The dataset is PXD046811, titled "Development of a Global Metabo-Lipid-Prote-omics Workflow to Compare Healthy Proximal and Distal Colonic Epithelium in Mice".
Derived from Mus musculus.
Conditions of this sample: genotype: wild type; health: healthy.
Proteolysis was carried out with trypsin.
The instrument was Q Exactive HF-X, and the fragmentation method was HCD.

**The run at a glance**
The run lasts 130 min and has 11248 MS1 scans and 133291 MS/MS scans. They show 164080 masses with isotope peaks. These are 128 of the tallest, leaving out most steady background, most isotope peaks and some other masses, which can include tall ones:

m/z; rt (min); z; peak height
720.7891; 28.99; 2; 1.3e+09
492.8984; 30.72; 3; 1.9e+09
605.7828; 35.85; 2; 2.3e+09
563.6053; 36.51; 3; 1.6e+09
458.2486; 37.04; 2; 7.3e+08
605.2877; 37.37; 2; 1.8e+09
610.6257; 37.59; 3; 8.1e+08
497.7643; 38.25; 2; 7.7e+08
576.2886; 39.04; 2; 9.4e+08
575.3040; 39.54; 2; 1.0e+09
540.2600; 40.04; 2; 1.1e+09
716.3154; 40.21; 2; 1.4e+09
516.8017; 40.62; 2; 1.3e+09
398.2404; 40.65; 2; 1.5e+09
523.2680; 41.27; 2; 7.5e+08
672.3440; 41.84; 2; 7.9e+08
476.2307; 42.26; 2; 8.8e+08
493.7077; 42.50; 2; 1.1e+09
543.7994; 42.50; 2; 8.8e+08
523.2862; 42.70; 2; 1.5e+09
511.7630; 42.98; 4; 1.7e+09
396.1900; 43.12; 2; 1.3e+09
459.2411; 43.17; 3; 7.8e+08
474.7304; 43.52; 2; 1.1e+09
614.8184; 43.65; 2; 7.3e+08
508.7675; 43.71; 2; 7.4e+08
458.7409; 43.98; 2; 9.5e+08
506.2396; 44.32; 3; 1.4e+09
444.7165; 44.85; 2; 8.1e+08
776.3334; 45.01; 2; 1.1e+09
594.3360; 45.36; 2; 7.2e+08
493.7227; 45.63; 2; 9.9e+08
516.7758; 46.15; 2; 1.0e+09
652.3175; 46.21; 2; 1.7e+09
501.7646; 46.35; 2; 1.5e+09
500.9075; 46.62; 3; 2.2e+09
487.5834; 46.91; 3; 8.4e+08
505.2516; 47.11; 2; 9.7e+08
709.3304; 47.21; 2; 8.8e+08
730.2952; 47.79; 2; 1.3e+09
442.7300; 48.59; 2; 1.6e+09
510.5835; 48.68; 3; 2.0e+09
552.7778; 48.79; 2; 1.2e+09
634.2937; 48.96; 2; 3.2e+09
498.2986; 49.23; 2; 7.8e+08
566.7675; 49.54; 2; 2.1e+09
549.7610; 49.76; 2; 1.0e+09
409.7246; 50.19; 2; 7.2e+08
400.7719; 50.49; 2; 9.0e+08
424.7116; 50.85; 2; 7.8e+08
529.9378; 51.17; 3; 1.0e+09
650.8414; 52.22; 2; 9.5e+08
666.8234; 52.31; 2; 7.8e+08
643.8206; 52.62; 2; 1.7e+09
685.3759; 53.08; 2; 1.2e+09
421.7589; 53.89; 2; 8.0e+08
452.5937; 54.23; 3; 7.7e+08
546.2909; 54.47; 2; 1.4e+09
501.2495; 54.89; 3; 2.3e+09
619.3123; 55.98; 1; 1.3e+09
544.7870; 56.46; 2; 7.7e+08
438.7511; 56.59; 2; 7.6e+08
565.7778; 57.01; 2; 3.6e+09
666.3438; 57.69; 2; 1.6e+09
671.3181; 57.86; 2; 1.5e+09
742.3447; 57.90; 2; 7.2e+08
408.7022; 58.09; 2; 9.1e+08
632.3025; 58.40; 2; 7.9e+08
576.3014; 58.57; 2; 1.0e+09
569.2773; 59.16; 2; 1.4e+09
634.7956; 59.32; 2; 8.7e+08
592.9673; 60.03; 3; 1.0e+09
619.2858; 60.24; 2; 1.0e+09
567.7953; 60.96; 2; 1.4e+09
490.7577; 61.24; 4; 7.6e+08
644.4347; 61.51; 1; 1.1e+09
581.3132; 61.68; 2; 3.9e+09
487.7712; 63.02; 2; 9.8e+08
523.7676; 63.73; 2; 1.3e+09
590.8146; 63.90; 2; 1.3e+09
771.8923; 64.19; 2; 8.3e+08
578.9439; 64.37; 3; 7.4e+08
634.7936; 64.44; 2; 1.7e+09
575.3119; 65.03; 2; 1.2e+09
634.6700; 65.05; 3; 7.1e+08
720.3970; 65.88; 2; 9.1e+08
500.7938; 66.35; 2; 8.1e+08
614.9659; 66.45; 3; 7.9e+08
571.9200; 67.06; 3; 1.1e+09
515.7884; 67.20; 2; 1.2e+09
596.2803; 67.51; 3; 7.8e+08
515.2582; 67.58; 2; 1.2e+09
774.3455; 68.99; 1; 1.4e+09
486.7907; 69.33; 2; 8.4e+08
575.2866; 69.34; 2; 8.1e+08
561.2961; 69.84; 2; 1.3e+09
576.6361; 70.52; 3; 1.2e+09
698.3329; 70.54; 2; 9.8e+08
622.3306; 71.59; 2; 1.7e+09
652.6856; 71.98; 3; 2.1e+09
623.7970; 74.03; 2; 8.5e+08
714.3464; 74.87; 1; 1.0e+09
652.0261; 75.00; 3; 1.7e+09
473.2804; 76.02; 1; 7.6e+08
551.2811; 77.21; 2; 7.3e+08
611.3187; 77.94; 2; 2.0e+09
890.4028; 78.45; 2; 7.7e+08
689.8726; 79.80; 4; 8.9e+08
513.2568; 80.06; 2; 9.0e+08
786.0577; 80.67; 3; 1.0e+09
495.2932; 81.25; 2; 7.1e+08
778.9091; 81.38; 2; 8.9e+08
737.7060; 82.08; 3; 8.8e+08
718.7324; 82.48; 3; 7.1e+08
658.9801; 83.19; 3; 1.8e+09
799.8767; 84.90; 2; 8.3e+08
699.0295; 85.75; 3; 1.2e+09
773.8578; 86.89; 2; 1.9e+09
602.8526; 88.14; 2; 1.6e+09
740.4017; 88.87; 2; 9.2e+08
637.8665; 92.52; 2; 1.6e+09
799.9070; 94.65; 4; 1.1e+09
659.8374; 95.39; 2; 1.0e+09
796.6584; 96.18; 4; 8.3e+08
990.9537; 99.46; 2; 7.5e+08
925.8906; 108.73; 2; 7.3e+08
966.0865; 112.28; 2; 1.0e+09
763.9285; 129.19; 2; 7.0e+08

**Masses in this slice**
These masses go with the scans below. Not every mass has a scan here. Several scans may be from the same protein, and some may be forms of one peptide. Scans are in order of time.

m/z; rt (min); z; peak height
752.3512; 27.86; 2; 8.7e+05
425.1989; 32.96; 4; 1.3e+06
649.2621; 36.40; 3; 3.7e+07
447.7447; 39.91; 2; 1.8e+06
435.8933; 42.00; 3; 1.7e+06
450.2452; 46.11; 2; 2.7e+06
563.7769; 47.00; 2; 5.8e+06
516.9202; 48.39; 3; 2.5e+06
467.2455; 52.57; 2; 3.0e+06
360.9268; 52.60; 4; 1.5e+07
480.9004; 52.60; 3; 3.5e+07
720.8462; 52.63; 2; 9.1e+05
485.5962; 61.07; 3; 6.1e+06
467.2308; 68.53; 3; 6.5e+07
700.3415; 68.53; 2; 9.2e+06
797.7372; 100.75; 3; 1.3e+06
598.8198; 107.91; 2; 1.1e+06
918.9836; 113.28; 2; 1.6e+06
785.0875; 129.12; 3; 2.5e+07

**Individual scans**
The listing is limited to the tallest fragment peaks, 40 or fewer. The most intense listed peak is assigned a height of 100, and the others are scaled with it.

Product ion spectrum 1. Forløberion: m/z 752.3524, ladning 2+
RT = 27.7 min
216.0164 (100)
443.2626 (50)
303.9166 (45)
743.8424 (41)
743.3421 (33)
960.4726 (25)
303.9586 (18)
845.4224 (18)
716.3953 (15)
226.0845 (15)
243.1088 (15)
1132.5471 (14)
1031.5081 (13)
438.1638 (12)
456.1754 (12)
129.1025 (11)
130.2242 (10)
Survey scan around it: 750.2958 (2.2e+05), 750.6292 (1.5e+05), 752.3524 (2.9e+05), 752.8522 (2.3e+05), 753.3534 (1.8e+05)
Sequence: QNETADEATTPQAK
Reliability: almost certain, 99%
Other contenders: none
Identified fragments:
m/z 443.2626: y4
m/z 716.3953: y7
m/z 845.4224: y8
m/z 960.4726: y9
m/z 1031.5081: y10
m/z 1132.5471: y11
m/z 243.1088: b2
m/z 129.1025: y1-H2O
m/z 226.0845: b2-NH3
m/z 456.1754: b4-NH3
m/z 743.3421: p-H2O++
m/z 743.8424: p-NH3++

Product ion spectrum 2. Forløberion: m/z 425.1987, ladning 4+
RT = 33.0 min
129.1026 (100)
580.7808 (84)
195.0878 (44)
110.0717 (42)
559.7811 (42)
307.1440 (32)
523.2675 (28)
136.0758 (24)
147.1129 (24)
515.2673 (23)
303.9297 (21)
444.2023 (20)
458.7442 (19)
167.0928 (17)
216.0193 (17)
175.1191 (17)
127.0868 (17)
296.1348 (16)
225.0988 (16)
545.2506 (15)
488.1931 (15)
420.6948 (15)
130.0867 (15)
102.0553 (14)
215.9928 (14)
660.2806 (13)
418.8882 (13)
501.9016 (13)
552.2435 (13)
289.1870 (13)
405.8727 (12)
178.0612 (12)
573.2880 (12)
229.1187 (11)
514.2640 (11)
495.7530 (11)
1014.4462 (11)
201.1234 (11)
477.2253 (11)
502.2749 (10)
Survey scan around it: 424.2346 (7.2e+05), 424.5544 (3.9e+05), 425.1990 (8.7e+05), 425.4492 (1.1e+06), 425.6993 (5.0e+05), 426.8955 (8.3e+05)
Sequence: GHTWLKDDEATHC(+57.02)K
Reliability: almost certain, 99%
Other contenders: none
Identified fragments:
m/z 147.1129: y1
m/z 307.1440: y2
m/z 444.2023: y3
m/z 545.2506: y4
m/z 488.1931: y8++
m/z 552.2435: y9++
m/z 501.9016: y12+++
m/z 195.0878: b2
m/z 296.1348: b3
m/z 477.2253: b8++
m/z 129.1026: y1-H2O
m/z 130.0867: y1-NH3
m/z 167.0928: a2
m/z 420.6948: p-H2O++++
m/z 102.0553: immonium E
m/z 110.0717: immonium H

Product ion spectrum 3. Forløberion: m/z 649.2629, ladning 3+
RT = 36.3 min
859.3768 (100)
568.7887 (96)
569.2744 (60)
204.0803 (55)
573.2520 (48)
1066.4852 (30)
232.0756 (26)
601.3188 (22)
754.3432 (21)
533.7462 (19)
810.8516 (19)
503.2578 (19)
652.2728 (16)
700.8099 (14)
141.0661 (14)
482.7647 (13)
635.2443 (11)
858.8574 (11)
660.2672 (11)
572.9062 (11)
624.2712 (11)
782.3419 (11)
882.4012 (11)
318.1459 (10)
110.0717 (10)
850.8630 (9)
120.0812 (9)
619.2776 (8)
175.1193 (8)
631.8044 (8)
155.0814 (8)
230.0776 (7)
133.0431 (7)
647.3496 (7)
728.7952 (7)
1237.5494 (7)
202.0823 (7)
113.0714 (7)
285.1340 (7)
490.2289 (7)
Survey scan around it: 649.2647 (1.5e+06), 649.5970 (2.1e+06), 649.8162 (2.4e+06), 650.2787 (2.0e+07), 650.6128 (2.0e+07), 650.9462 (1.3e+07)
Sequence: NDPYHPDHFNC(+57.02)ANC(+57.02)GK
Reliability: about even, 60%
Other contenders: anything else (about even, 40%)
Identified fragments:
m/z 660.2672: y11++
m/z 728.7952: y12++
m/z 858.8574: y14++
m/z 572.9062: y14+++
m/z 230.0776: b2
m/z 202.0823: a2
m/z 110.0717: immonium H
m/z 120.0812: immonium F
m/z 133.0431: immonium C(cam)

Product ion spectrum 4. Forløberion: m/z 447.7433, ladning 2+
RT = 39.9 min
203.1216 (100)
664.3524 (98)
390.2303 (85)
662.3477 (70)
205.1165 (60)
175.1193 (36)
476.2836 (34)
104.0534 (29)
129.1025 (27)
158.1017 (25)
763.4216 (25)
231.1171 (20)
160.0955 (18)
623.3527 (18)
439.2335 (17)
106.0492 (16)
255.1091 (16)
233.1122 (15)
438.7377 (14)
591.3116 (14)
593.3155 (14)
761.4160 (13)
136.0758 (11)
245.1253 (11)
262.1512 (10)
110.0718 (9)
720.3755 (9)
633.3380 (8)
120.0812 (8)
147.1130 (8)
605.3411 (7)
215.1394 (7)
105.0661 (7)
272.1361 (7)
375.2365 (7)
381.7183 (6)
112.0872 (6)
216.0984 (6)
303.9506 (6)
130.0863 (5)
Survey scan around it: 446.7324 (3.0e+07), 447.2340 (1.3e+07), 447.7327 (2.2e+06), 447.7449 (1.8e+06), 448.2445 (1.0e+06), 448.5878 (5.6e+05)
Sequence: DRFTISR
Reliability: almost certain, 99%
Other contenders: none
Identified fragments:
m/z 175.1193: y1
m/z 262.1512: y2
m/z 375.2365: y3
m/z 476.2836: y4
m/z 623.3527: y5
m/z 390.2303: y6++
m/z 272.1361: b2
m/z 633.3380: b5
m/z 720.3755: b6
m/z 245.1253: y2-NH3
m/z 605.3411: y5-H2O
m/z 381.7183: y6-NH3++
m/z 255.1091: b2-NH3
m/z 438.7377: p-H2O++
m/z 439.2335: p-NH3++
m/z 112.0872: immonium R-NH3
m/z 120.0812: immonium F

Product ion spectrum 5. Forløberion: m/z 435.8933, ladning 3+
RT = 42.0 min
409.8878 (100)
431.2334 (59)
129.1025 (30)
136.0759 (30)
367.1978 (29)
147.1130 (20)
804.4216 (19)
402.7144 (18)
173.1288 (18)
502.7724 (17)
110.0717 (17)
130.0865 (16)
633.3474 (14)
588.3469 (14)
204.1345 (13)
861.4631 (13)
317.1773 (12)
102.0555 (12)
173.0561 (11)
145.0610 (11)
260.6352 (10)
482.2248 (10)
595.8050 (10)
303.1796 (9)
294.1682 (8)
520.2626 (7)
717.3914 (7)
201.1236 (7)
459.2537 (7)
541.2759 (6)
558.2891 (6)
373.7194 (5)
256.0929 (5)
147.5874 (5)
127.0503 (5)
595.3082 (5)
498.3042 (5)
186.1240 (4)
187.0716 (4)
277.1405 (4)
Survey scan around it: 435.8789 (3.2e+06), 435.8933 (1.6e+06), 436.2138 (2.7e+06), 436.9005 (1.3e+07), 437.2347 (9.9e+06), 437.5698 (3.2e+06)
Sequence: VERDSEGKEVR picked at isotope +2
Reliability: more likely than not, 70%
Other contenders: anything else (less likely, 30%)
Identified fragments:
m/z 588.3469: y5
m/z 717.3914: y6
m/z 804.4216: y7
m/z 402.7144: y7++
m/z 201.1236: a2
m/z 102.0555: immonium E

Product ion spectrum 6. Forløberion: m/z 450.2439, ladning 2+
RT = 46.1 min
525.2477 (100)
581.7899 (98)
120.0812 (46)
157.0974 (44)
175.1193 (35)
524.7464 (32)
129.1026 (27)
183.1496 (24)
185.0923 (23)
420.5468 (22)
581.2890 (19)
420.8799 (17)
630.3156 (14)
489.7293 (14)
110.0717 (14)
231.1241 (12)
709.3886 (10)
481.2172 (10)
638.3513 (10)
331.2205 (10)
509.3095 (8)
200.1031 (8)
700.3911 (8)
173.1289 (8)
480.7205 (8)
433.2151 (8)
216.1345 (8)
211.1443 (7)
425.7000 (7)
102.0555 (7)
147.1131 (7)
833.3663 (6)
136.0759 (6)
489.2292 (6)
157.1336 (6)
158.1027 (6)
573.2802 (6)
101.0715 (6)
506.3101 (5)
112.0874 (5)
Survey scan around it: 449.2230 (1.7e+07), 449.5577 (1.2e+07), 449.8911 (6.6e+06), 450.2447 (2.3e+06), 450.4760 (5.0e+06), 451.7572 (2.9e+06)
Sequence: unknown

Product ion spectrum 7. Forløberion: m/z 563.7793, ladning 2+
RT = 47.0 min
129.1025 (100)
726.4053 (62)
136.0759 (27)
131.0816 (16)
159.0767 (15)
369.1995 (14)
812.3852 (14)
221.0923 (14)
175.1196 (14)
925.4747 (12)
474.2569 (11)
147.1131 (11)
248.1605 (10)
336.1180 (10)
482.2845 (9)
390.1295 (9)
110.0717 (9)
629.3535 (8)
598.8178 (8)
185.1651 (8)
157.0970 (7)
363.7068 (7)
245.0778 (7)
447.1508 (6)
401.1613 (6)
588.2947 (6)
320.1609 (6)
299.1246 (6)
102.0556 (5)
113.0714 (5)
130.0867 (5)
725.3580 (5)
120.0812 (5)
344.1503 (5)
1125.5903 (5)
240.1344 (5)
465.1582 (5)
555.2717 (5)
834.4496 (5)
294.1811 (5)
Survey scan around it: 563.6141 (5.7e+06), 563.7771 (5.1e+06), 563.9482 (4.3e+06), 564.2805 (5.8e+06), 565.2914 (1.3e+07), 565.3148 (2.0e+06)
Sequence: C(+39.99)EKPFLGHR
Reliability: more likely than not, 70%
Other contenders: anything else (less likely, 30%)
Identified fragments:
m/z 175.1196: y1
m/z 369.1995: y3
m/z 482.2845: y4
m/z 629.3535: y5
m/z 726.4053: y6
m/z 363.7068: y6++
m/z 102.0556: immonium E
m/z 110.0717: immonium H
m/z 120.0812: immonium F

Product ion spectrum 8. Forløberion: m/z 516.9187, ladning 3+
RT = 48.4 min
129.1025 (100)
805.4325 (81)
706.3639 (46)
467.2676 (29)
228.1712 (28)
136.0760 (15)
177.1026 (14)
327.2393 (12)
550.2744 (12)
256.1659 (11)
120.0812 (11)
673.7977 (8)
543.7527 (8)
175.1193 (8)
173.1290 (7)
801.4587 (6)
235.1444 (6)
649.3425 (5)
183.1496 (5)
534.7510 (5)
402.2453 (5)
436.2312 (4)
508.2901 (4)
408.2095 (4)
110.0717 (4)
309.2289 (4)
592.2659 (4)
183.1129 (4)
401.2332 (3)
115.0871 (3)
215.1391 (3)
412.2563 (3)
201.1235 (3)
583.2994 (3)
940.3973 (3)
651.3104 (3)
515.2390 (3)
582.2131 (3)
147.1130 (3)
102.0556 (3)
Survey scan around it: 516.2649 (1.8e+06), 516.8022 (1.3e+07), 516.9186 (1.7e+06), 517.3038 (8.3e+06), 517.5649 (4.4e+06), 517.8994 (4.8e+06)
Sequence: VYTVGPDYAHAEAR
Reliability: highly likely, 85%
Other contenders: anything else (less likely, 15%)
Identified fragments:
m/z 175.1193: y1
m/z 583.2994: y5
m/z 515.2390: y9++
m/z 543.7527: y10++
m/z 534.7510: y10-H2O++
m/z 235.1444: a2
m/z 102.0556: immonium E
m/z 110.0717: immonium H
m/z 136.0760: immonium Y
Probable co-eluting peptide: VKVGVNGFGR (2+, m/z 516.80): b2 228.1712, b3 327.2393, y4 436.2312, y5 550.2744, y6 649.3425, y7 706.3639, b8 801.4587, y8 805.4325

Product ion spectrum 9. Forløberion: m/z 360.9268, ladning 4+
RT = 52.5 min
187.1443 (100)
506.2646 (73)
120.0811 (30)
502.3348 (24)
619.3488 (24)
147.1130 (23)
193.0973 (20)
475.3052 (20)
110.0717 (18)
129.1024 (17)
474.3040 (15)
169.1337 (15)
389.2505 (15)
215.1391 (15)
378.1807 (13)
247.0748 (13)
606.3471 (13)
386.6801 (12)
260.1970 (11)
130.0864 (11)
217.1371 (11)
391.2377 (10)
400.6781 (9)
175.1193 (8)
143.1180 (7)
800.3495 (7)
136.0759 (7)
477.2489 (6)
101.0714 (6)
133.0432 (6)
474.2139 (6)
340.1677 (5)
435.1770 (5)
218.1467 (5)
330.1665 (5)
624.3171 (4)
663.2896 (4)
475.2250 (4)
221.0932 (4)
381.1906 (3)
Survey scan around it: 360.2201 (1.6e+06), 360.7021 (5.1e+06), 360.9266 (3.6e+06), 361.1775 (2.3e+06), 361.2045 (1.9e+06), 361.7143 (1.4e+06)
Sequence: QWHVEHFVC(+57.02)AK
Reliability: almost certain, 99%
Other contenders: none
Identified fragments:
m/z 147.1130: y1
m/z 218.1467: y2
m/z 378.1807: y3
m/z 477.2489: y4
m/z 624.3171: y5
m/z 381.1906: y6++
m/z 129.1024: y1-H2O
m/z 130.0864: y1-NH3
m/z 435.1770: b3-NH3
m/z 663.2896: b5-NH3
m/z 800.3495: b6-NH3
m/z 400.6781: b6-NH3++
m/z 474.2139: b7-NH3++
m/z 101.0714: a1
m/z 110.0717: immonium H
m/z 120.0811: immonium F
m/z 133.0432: immonium C(cam)

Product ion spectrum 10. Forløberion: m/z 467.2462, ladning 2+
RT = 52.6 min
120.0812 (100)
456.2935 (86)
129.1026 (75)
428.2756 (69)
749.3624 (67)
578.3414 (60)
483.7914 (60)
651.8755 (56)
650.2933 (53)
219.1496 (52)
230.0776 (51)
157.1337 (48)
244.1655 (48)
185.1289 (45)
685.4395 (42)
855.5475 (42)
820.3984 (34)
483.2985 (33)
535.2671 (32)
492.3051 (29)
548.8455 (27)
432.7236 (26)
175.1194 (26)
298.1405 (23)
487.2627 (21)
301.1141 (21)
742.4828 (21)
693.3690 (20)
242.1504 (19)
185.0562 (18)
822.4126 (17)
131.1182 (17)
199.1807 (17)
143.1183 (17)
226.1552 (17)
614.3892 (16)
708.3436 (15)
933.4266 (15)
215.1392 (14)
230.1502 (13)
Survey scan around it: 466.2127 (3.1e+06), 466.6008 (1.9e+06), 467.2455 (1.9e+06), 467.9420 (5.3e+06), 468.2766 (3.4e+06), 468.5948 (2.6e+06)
Sequence: LAVDC(+57.02)LSR
Reliability: almost certain, 99%
Other contenders: none
Identified fragments:
m/z 175.1194: y1
m/z 535.2671: y4
m/z 650.2933: y5
m/z 749.3624: y6
m/z 820.3984: y7
m/z 185.1289: b2
m/z 157.1337: a2

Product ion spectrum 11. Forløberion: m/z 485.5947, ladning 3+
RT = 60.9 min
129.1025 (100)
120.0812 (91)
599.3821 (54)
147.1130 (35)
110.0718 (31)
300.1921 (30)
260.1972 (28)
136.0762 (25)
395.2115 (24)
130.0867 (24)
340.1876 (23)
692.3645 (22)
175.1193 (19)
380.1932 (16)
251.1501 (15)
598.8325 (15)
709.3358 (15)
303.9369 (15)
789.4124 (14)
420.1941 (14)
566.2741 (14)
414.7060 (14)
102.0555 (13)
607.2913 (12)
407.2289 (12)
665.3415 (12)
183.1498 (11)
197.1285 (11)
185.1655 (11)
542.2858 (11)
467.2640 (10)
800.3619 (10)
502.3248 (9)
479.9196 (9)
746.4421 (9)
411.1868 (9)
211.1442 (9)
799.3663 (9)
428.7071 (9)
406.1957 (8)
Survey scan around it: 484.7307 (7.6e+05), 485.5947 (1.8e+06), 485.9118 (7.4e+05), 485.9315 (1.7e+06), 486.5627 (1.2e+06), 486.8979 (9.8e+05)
Sequence: KC(+57.02)YEKFPLELK
Reliability: almost certain, 99%
Other contenders: none
Identified fragments:
m/z 147.1130: y1
m/z 260.1972: y2
m/z 502.3248: y4
m/z 599.3821: y5
m/z 300.1921: y5++
m/z 746.4421: y6
m/z 709.3358: b5
m/z 428.7071: b6++
m/z 129.1025: y1-H2O
m/z 130.0867: y1-NH3
m/z 420.1941: b6-NH3++
m/z 479.9196: p-NH3+++
m/z 183.1498: internal PL-CO
m/z 211.1442: internal PL
m/z 340.1876: internal PLE
m/z 102.0555: immonium E
m/z 120.0812: immonium F
m/z 136.0762: immonium Y
Probable co-eluting peptide: IHEWVPPSTPYK (3+, m/z 485.25): b2 251.1501, b3 380.1932, y3 407.2289, b4 566.2741, b5 665.3415, y6 692.3645, y7 789.4124

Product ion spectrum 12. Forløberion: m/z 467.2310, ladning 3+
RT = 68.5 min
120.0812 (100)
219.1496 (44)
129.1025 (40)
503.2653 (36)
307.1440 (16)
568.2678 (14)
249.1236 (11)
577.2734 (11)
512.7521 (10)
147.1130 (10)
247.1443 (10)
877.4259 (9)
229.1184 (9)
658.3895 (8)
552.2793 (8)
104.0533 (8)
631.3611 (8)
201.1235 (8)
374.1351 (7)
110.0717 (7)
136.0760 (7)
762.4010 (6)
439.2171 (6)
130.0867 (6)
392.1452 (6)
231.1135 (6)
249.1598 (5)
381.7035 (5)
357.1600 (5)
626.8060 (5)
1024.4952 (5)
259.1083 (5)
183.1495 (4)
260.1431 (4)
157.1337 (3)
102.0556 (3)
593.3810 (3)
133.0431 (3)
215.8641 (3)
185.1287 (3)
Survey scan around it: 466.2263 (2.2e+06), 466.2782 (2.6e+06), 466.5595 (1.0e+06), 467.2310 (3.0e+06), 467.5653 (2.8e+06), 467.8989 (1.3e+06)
Sequence: FVEFDMKPVC(+57.02)K
Reliability: almost certain, 99%
Other contenders: none
Identified fragments:
m/z 147.1130: y1
m/z 307.1440: y2
m/z 503.2653: y4
m/z 631.3611: y5
m/z 762.4010: y6
m/z 381.7035: y6++
m/z 877.4259: y7
m/z 439.2171: y7++
m/z 1024.4952: y8
m/z 512.7521: y8++
m/z 577.2734: y9++
m/z 626.8060: y10++
m/z 247.1443: b2
m/z 129.1025: y1-H2O
m/z 130.0867: y1-NH3
m/z 568.2678: y9-H2O++
m/z 219.1496: a2
m/z 201.1235: internal VE-CO
m/z 229.1184: internal VE
m/z 260.1431: internal MK
m/z 357.1600: internal PVC(+57.02)
m/z 374.1351: internal EFD-H2O
m/z 392.1452: internal EFD
m/z 102.0556: immonium E
m/z 104.0533: immonium M
m/z 120.0812: immonium F
m/z 133.0431: immonium C(cam)

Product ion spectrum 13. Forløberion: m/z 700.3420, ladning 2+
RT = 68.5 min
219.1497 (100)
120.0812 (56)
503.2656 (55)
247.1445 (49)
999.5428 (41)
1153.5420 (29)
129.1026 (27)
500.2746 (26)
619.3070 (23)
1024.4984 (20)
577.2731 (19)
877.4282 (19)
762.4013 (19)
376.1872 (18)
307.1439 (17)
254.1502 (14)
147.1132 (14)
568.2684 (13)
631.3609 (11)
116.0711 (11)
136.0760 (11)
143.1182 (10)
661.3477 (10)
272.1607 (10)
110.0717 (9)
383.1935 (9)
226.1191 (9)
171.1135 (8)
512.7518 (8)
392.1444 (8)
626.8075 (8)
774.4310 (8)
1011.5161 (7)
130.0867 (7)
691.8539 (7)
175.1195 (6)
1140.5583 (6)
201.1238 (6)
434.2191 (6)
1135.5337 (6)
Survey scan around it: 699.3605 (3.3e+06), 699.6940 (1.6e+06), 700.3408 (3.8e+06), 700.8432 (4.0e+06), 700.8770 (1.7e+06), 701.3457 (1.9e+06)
The same neutral mass as scan 12, in a different charge state and at about the same time. Shared peaks include that scan's y4, y5, y6, y7, y8, y8++, y9++ and y10++.
Sequence: FVEFDMKPVC(+57.02)K
Reliability: almost certain, 99%
Other contenders: none
Identified fragments:
m/z 147.1132: y1
m/z 307.1439: y2
m/z 503.2656: y4
m/z 631.3609: y5
m/z 762.4013: y6
m/z 877.4282: y7
m/z 1024.4984: y8
m/z 512.7518: y8++
m/z 1153.5420: y9
m/z 577.2731: y9++
m/z 626.8075: y10++
m/z 247.1445: b2
m/z 376.1872: b3
m/z 129.1026: y1-H2O
m/z 130.0867: y1-NH3
m/z 1135.5337: y9-H2O
m/z 568.2684: y9-H2O++
m/z 219.1497: a2
m/z 392.1444: internal EFD
m/z 120.0812: immonium F

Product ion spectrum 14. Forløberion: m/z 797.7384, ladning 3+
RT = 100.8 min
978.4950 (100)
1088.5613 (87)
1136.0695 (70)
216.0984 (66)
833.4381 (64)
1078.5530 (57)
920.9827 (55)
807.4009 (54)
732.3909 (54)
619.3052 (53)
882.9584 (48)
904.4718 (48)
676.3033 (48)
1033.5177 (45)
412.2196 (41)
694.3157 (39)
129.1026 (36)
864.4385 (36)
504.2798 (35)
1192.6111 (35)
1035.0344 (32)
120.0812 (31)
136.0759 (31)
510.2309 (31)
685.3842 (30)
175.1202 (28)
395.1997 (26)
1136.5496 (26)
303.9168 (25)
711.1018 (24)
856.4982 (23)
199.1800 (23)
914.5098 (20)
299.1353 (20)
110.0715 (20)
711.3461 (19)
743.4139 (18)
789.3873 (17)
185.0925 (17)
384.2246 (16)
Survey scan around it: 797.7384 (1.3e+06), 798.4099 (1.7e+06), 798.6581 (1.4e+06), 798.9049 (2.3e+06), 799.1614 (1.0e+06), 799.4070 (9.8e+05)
Sequence: TNPSNLPYKETLEATLDSLER
Reliability: highly likely, 90%
Other contenders: none
Identified fragments:
m/z 175.1202: y1
m/z 504.2798: y4
m/z 619.3052: y5
m/z 732.3909: y6
m/z 833.4381: y7
m/z 904.4718: y8
m/z 1033.5177: y9
m/z 882.9584: y15++
m/z 1088.5613: y19++
m/z 216.0984: b2
m/z 299.1353: internal NPS
m/z 412.2196: internal PSNL
m/z 136.0759: immonium Y

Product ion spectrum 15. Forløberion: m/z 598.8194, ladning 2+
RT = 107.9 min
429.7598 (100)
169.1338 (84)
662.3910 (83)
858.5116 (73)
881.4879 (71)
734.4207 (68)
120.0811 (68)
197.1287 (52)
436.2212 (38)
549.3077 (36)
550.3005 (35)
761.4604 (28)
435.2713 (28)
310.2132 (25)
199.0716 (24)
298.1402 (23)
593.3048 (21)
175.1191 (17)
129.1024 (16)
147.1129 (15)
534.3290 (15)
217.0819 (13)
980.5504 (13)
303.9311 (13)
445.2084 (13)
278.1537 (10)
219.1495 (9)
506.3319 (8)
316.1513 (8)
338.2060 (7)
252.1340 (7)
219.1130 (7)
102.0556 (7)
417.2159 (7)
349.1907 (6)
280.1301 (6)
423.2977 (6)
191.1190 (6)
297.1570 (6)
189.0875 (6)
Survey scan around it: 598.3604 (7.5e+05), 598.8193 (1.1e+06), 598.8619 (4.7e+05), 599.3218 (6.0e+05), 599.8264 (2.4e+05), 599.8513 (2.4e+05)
Sequence: ESVFALDFLR
Reliability: almost certain, 99%
Other contenders: none
Identified fragments:
m/z 175.1191: y1
m/z 435.2713: y3
m/z 550.3005: y4
m/z 734.4207: y6
m/z 881.4879: y7
m/z 980.5504: y8
m/z 217.0819: b2
m/z 316.1513: b3
m/z 199.0716: b2-H2O
m/z 298.1402: b3-H2O
m/z 445.2084: b4-H2O
m/z 102.0556: a1
m/z 189.0875: a2
m/z 120.0811: immonium F

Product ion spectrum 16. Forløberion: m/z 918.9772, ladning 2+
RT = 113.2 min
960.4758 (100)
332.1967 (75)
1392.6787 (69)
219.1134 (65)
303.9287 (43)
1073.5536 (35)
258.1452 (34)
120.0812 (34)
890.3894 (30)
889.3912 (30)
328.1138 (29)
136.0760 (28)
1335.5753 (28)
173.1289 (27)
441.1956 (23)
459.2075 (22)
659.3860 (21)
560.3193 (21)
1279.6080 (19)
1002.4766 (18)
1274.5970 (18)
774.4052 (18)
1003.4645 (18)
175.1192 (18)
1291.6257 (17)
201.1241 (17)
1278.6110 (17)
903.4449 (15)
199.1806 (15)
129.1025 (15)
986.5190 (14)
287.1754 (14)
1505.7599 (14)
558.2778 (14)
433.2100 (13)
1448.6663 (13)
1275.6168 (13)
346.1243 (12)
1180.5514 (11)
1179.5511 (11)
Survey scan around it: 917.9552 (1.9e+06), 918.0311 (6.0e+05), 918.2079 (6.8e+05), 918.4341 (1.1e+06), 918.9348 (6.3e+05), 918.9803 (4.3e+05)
Sequence: FALITW(+31.99)IGEDVSGLQR
Reliability: highly likely, 90%
Other contenders: none
Identified fragments:
m/z 175.1192: y1
m/z 560.3193: y5
m/z 659.3860: y6
m/z 774.4052: y7
m/z 903.4449: y8
m/z 960.4758: y9
m/z 1073.5536: y10
m/z 1291.6257: y11
m/z 1392.6787: y12
m/z 1505.7599: y13
m/z 219.1134: b2
m/z 332.1967: b3
m/z 1274.5970: y11-NH3
m/z 258.1452: internal SGL
m/z 433.2100: internal ITW(+31.99)
m/z 120.0812: immonium F

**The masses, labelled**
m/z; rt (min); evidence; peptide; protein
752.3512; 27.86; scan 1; QNETADEATTPQAK; Nolc1
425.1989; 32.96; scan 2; GHTWLKDDEATHC(+57.02)K; Rufy1
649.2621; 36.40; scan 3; NDPYHPDHFNC(+57.02)ANC(+57.02)GK (uncertain); Lims1, if the peptide is right
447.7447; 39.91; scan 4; DRFTISR; Ighv10-1
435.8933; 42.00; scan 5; VERDSEGKEVR picked at isotope +2 (uncertain); Ppip5k2 (or a close relative), if the peptide is right
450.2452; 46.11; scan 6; unassigned; -
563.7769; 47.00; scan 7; C(+39.99)EKPFLGHR (uncertain); Lims1 (or a close relative), if the peptide is right
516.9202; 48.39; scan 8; VYTVGPDYAHAEAR; Ppip5k2 (or a close relative)
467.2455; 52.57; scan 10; LAVDC(+57.02)LSR; Mettl27
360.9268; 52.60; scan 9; QWHVEHFVC(+57.02)AK; Lims1 (or a close relative)
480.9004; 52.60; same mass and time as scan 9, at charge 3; QWHVEHFVC(+57.02)AK; Lims1 (or a close relative)
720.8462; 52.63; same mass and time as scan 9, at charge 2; QWHVEHFVC(+57.02)AK; Lims1 (or a close relative)
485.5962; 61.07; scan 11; KC(+57.02)YEKFPLELK; Lims1
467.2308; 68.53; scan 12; FVEFDMKPVC(+57.02)K; Lims1 (or a close relative)
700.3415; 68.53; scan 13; FVEFDMKPVC(+57.02)K; Lims1 (or a close relative)
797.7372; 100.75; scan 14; TNPSNLPYKETLEATLDSLER; Mettl27
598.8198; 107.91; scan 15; ESVFALDFLR; Surf6
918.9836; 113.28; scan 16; FALITW(+31.99)IGEDVSGLQR; Cotl1
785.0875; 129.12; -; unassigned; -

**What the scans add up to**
- Scans 9, 11, 12 and 13: 3 peptides of LIM and senescent cell antigen-like-containing domain protein 1 (Lims1, Q99JW4). These scans cover residues 211-221 and 291-312 of its 325 residues. 2 of the peptides could also come from a close relative. Scans 3 and 7 may belong here too.
- Scans 10 and 14: 2 peptides of Methyltransferase like 27 (Mettl27, Q8BGM4). These scans cover residues 53-60 and 170-190 of its 238 residues.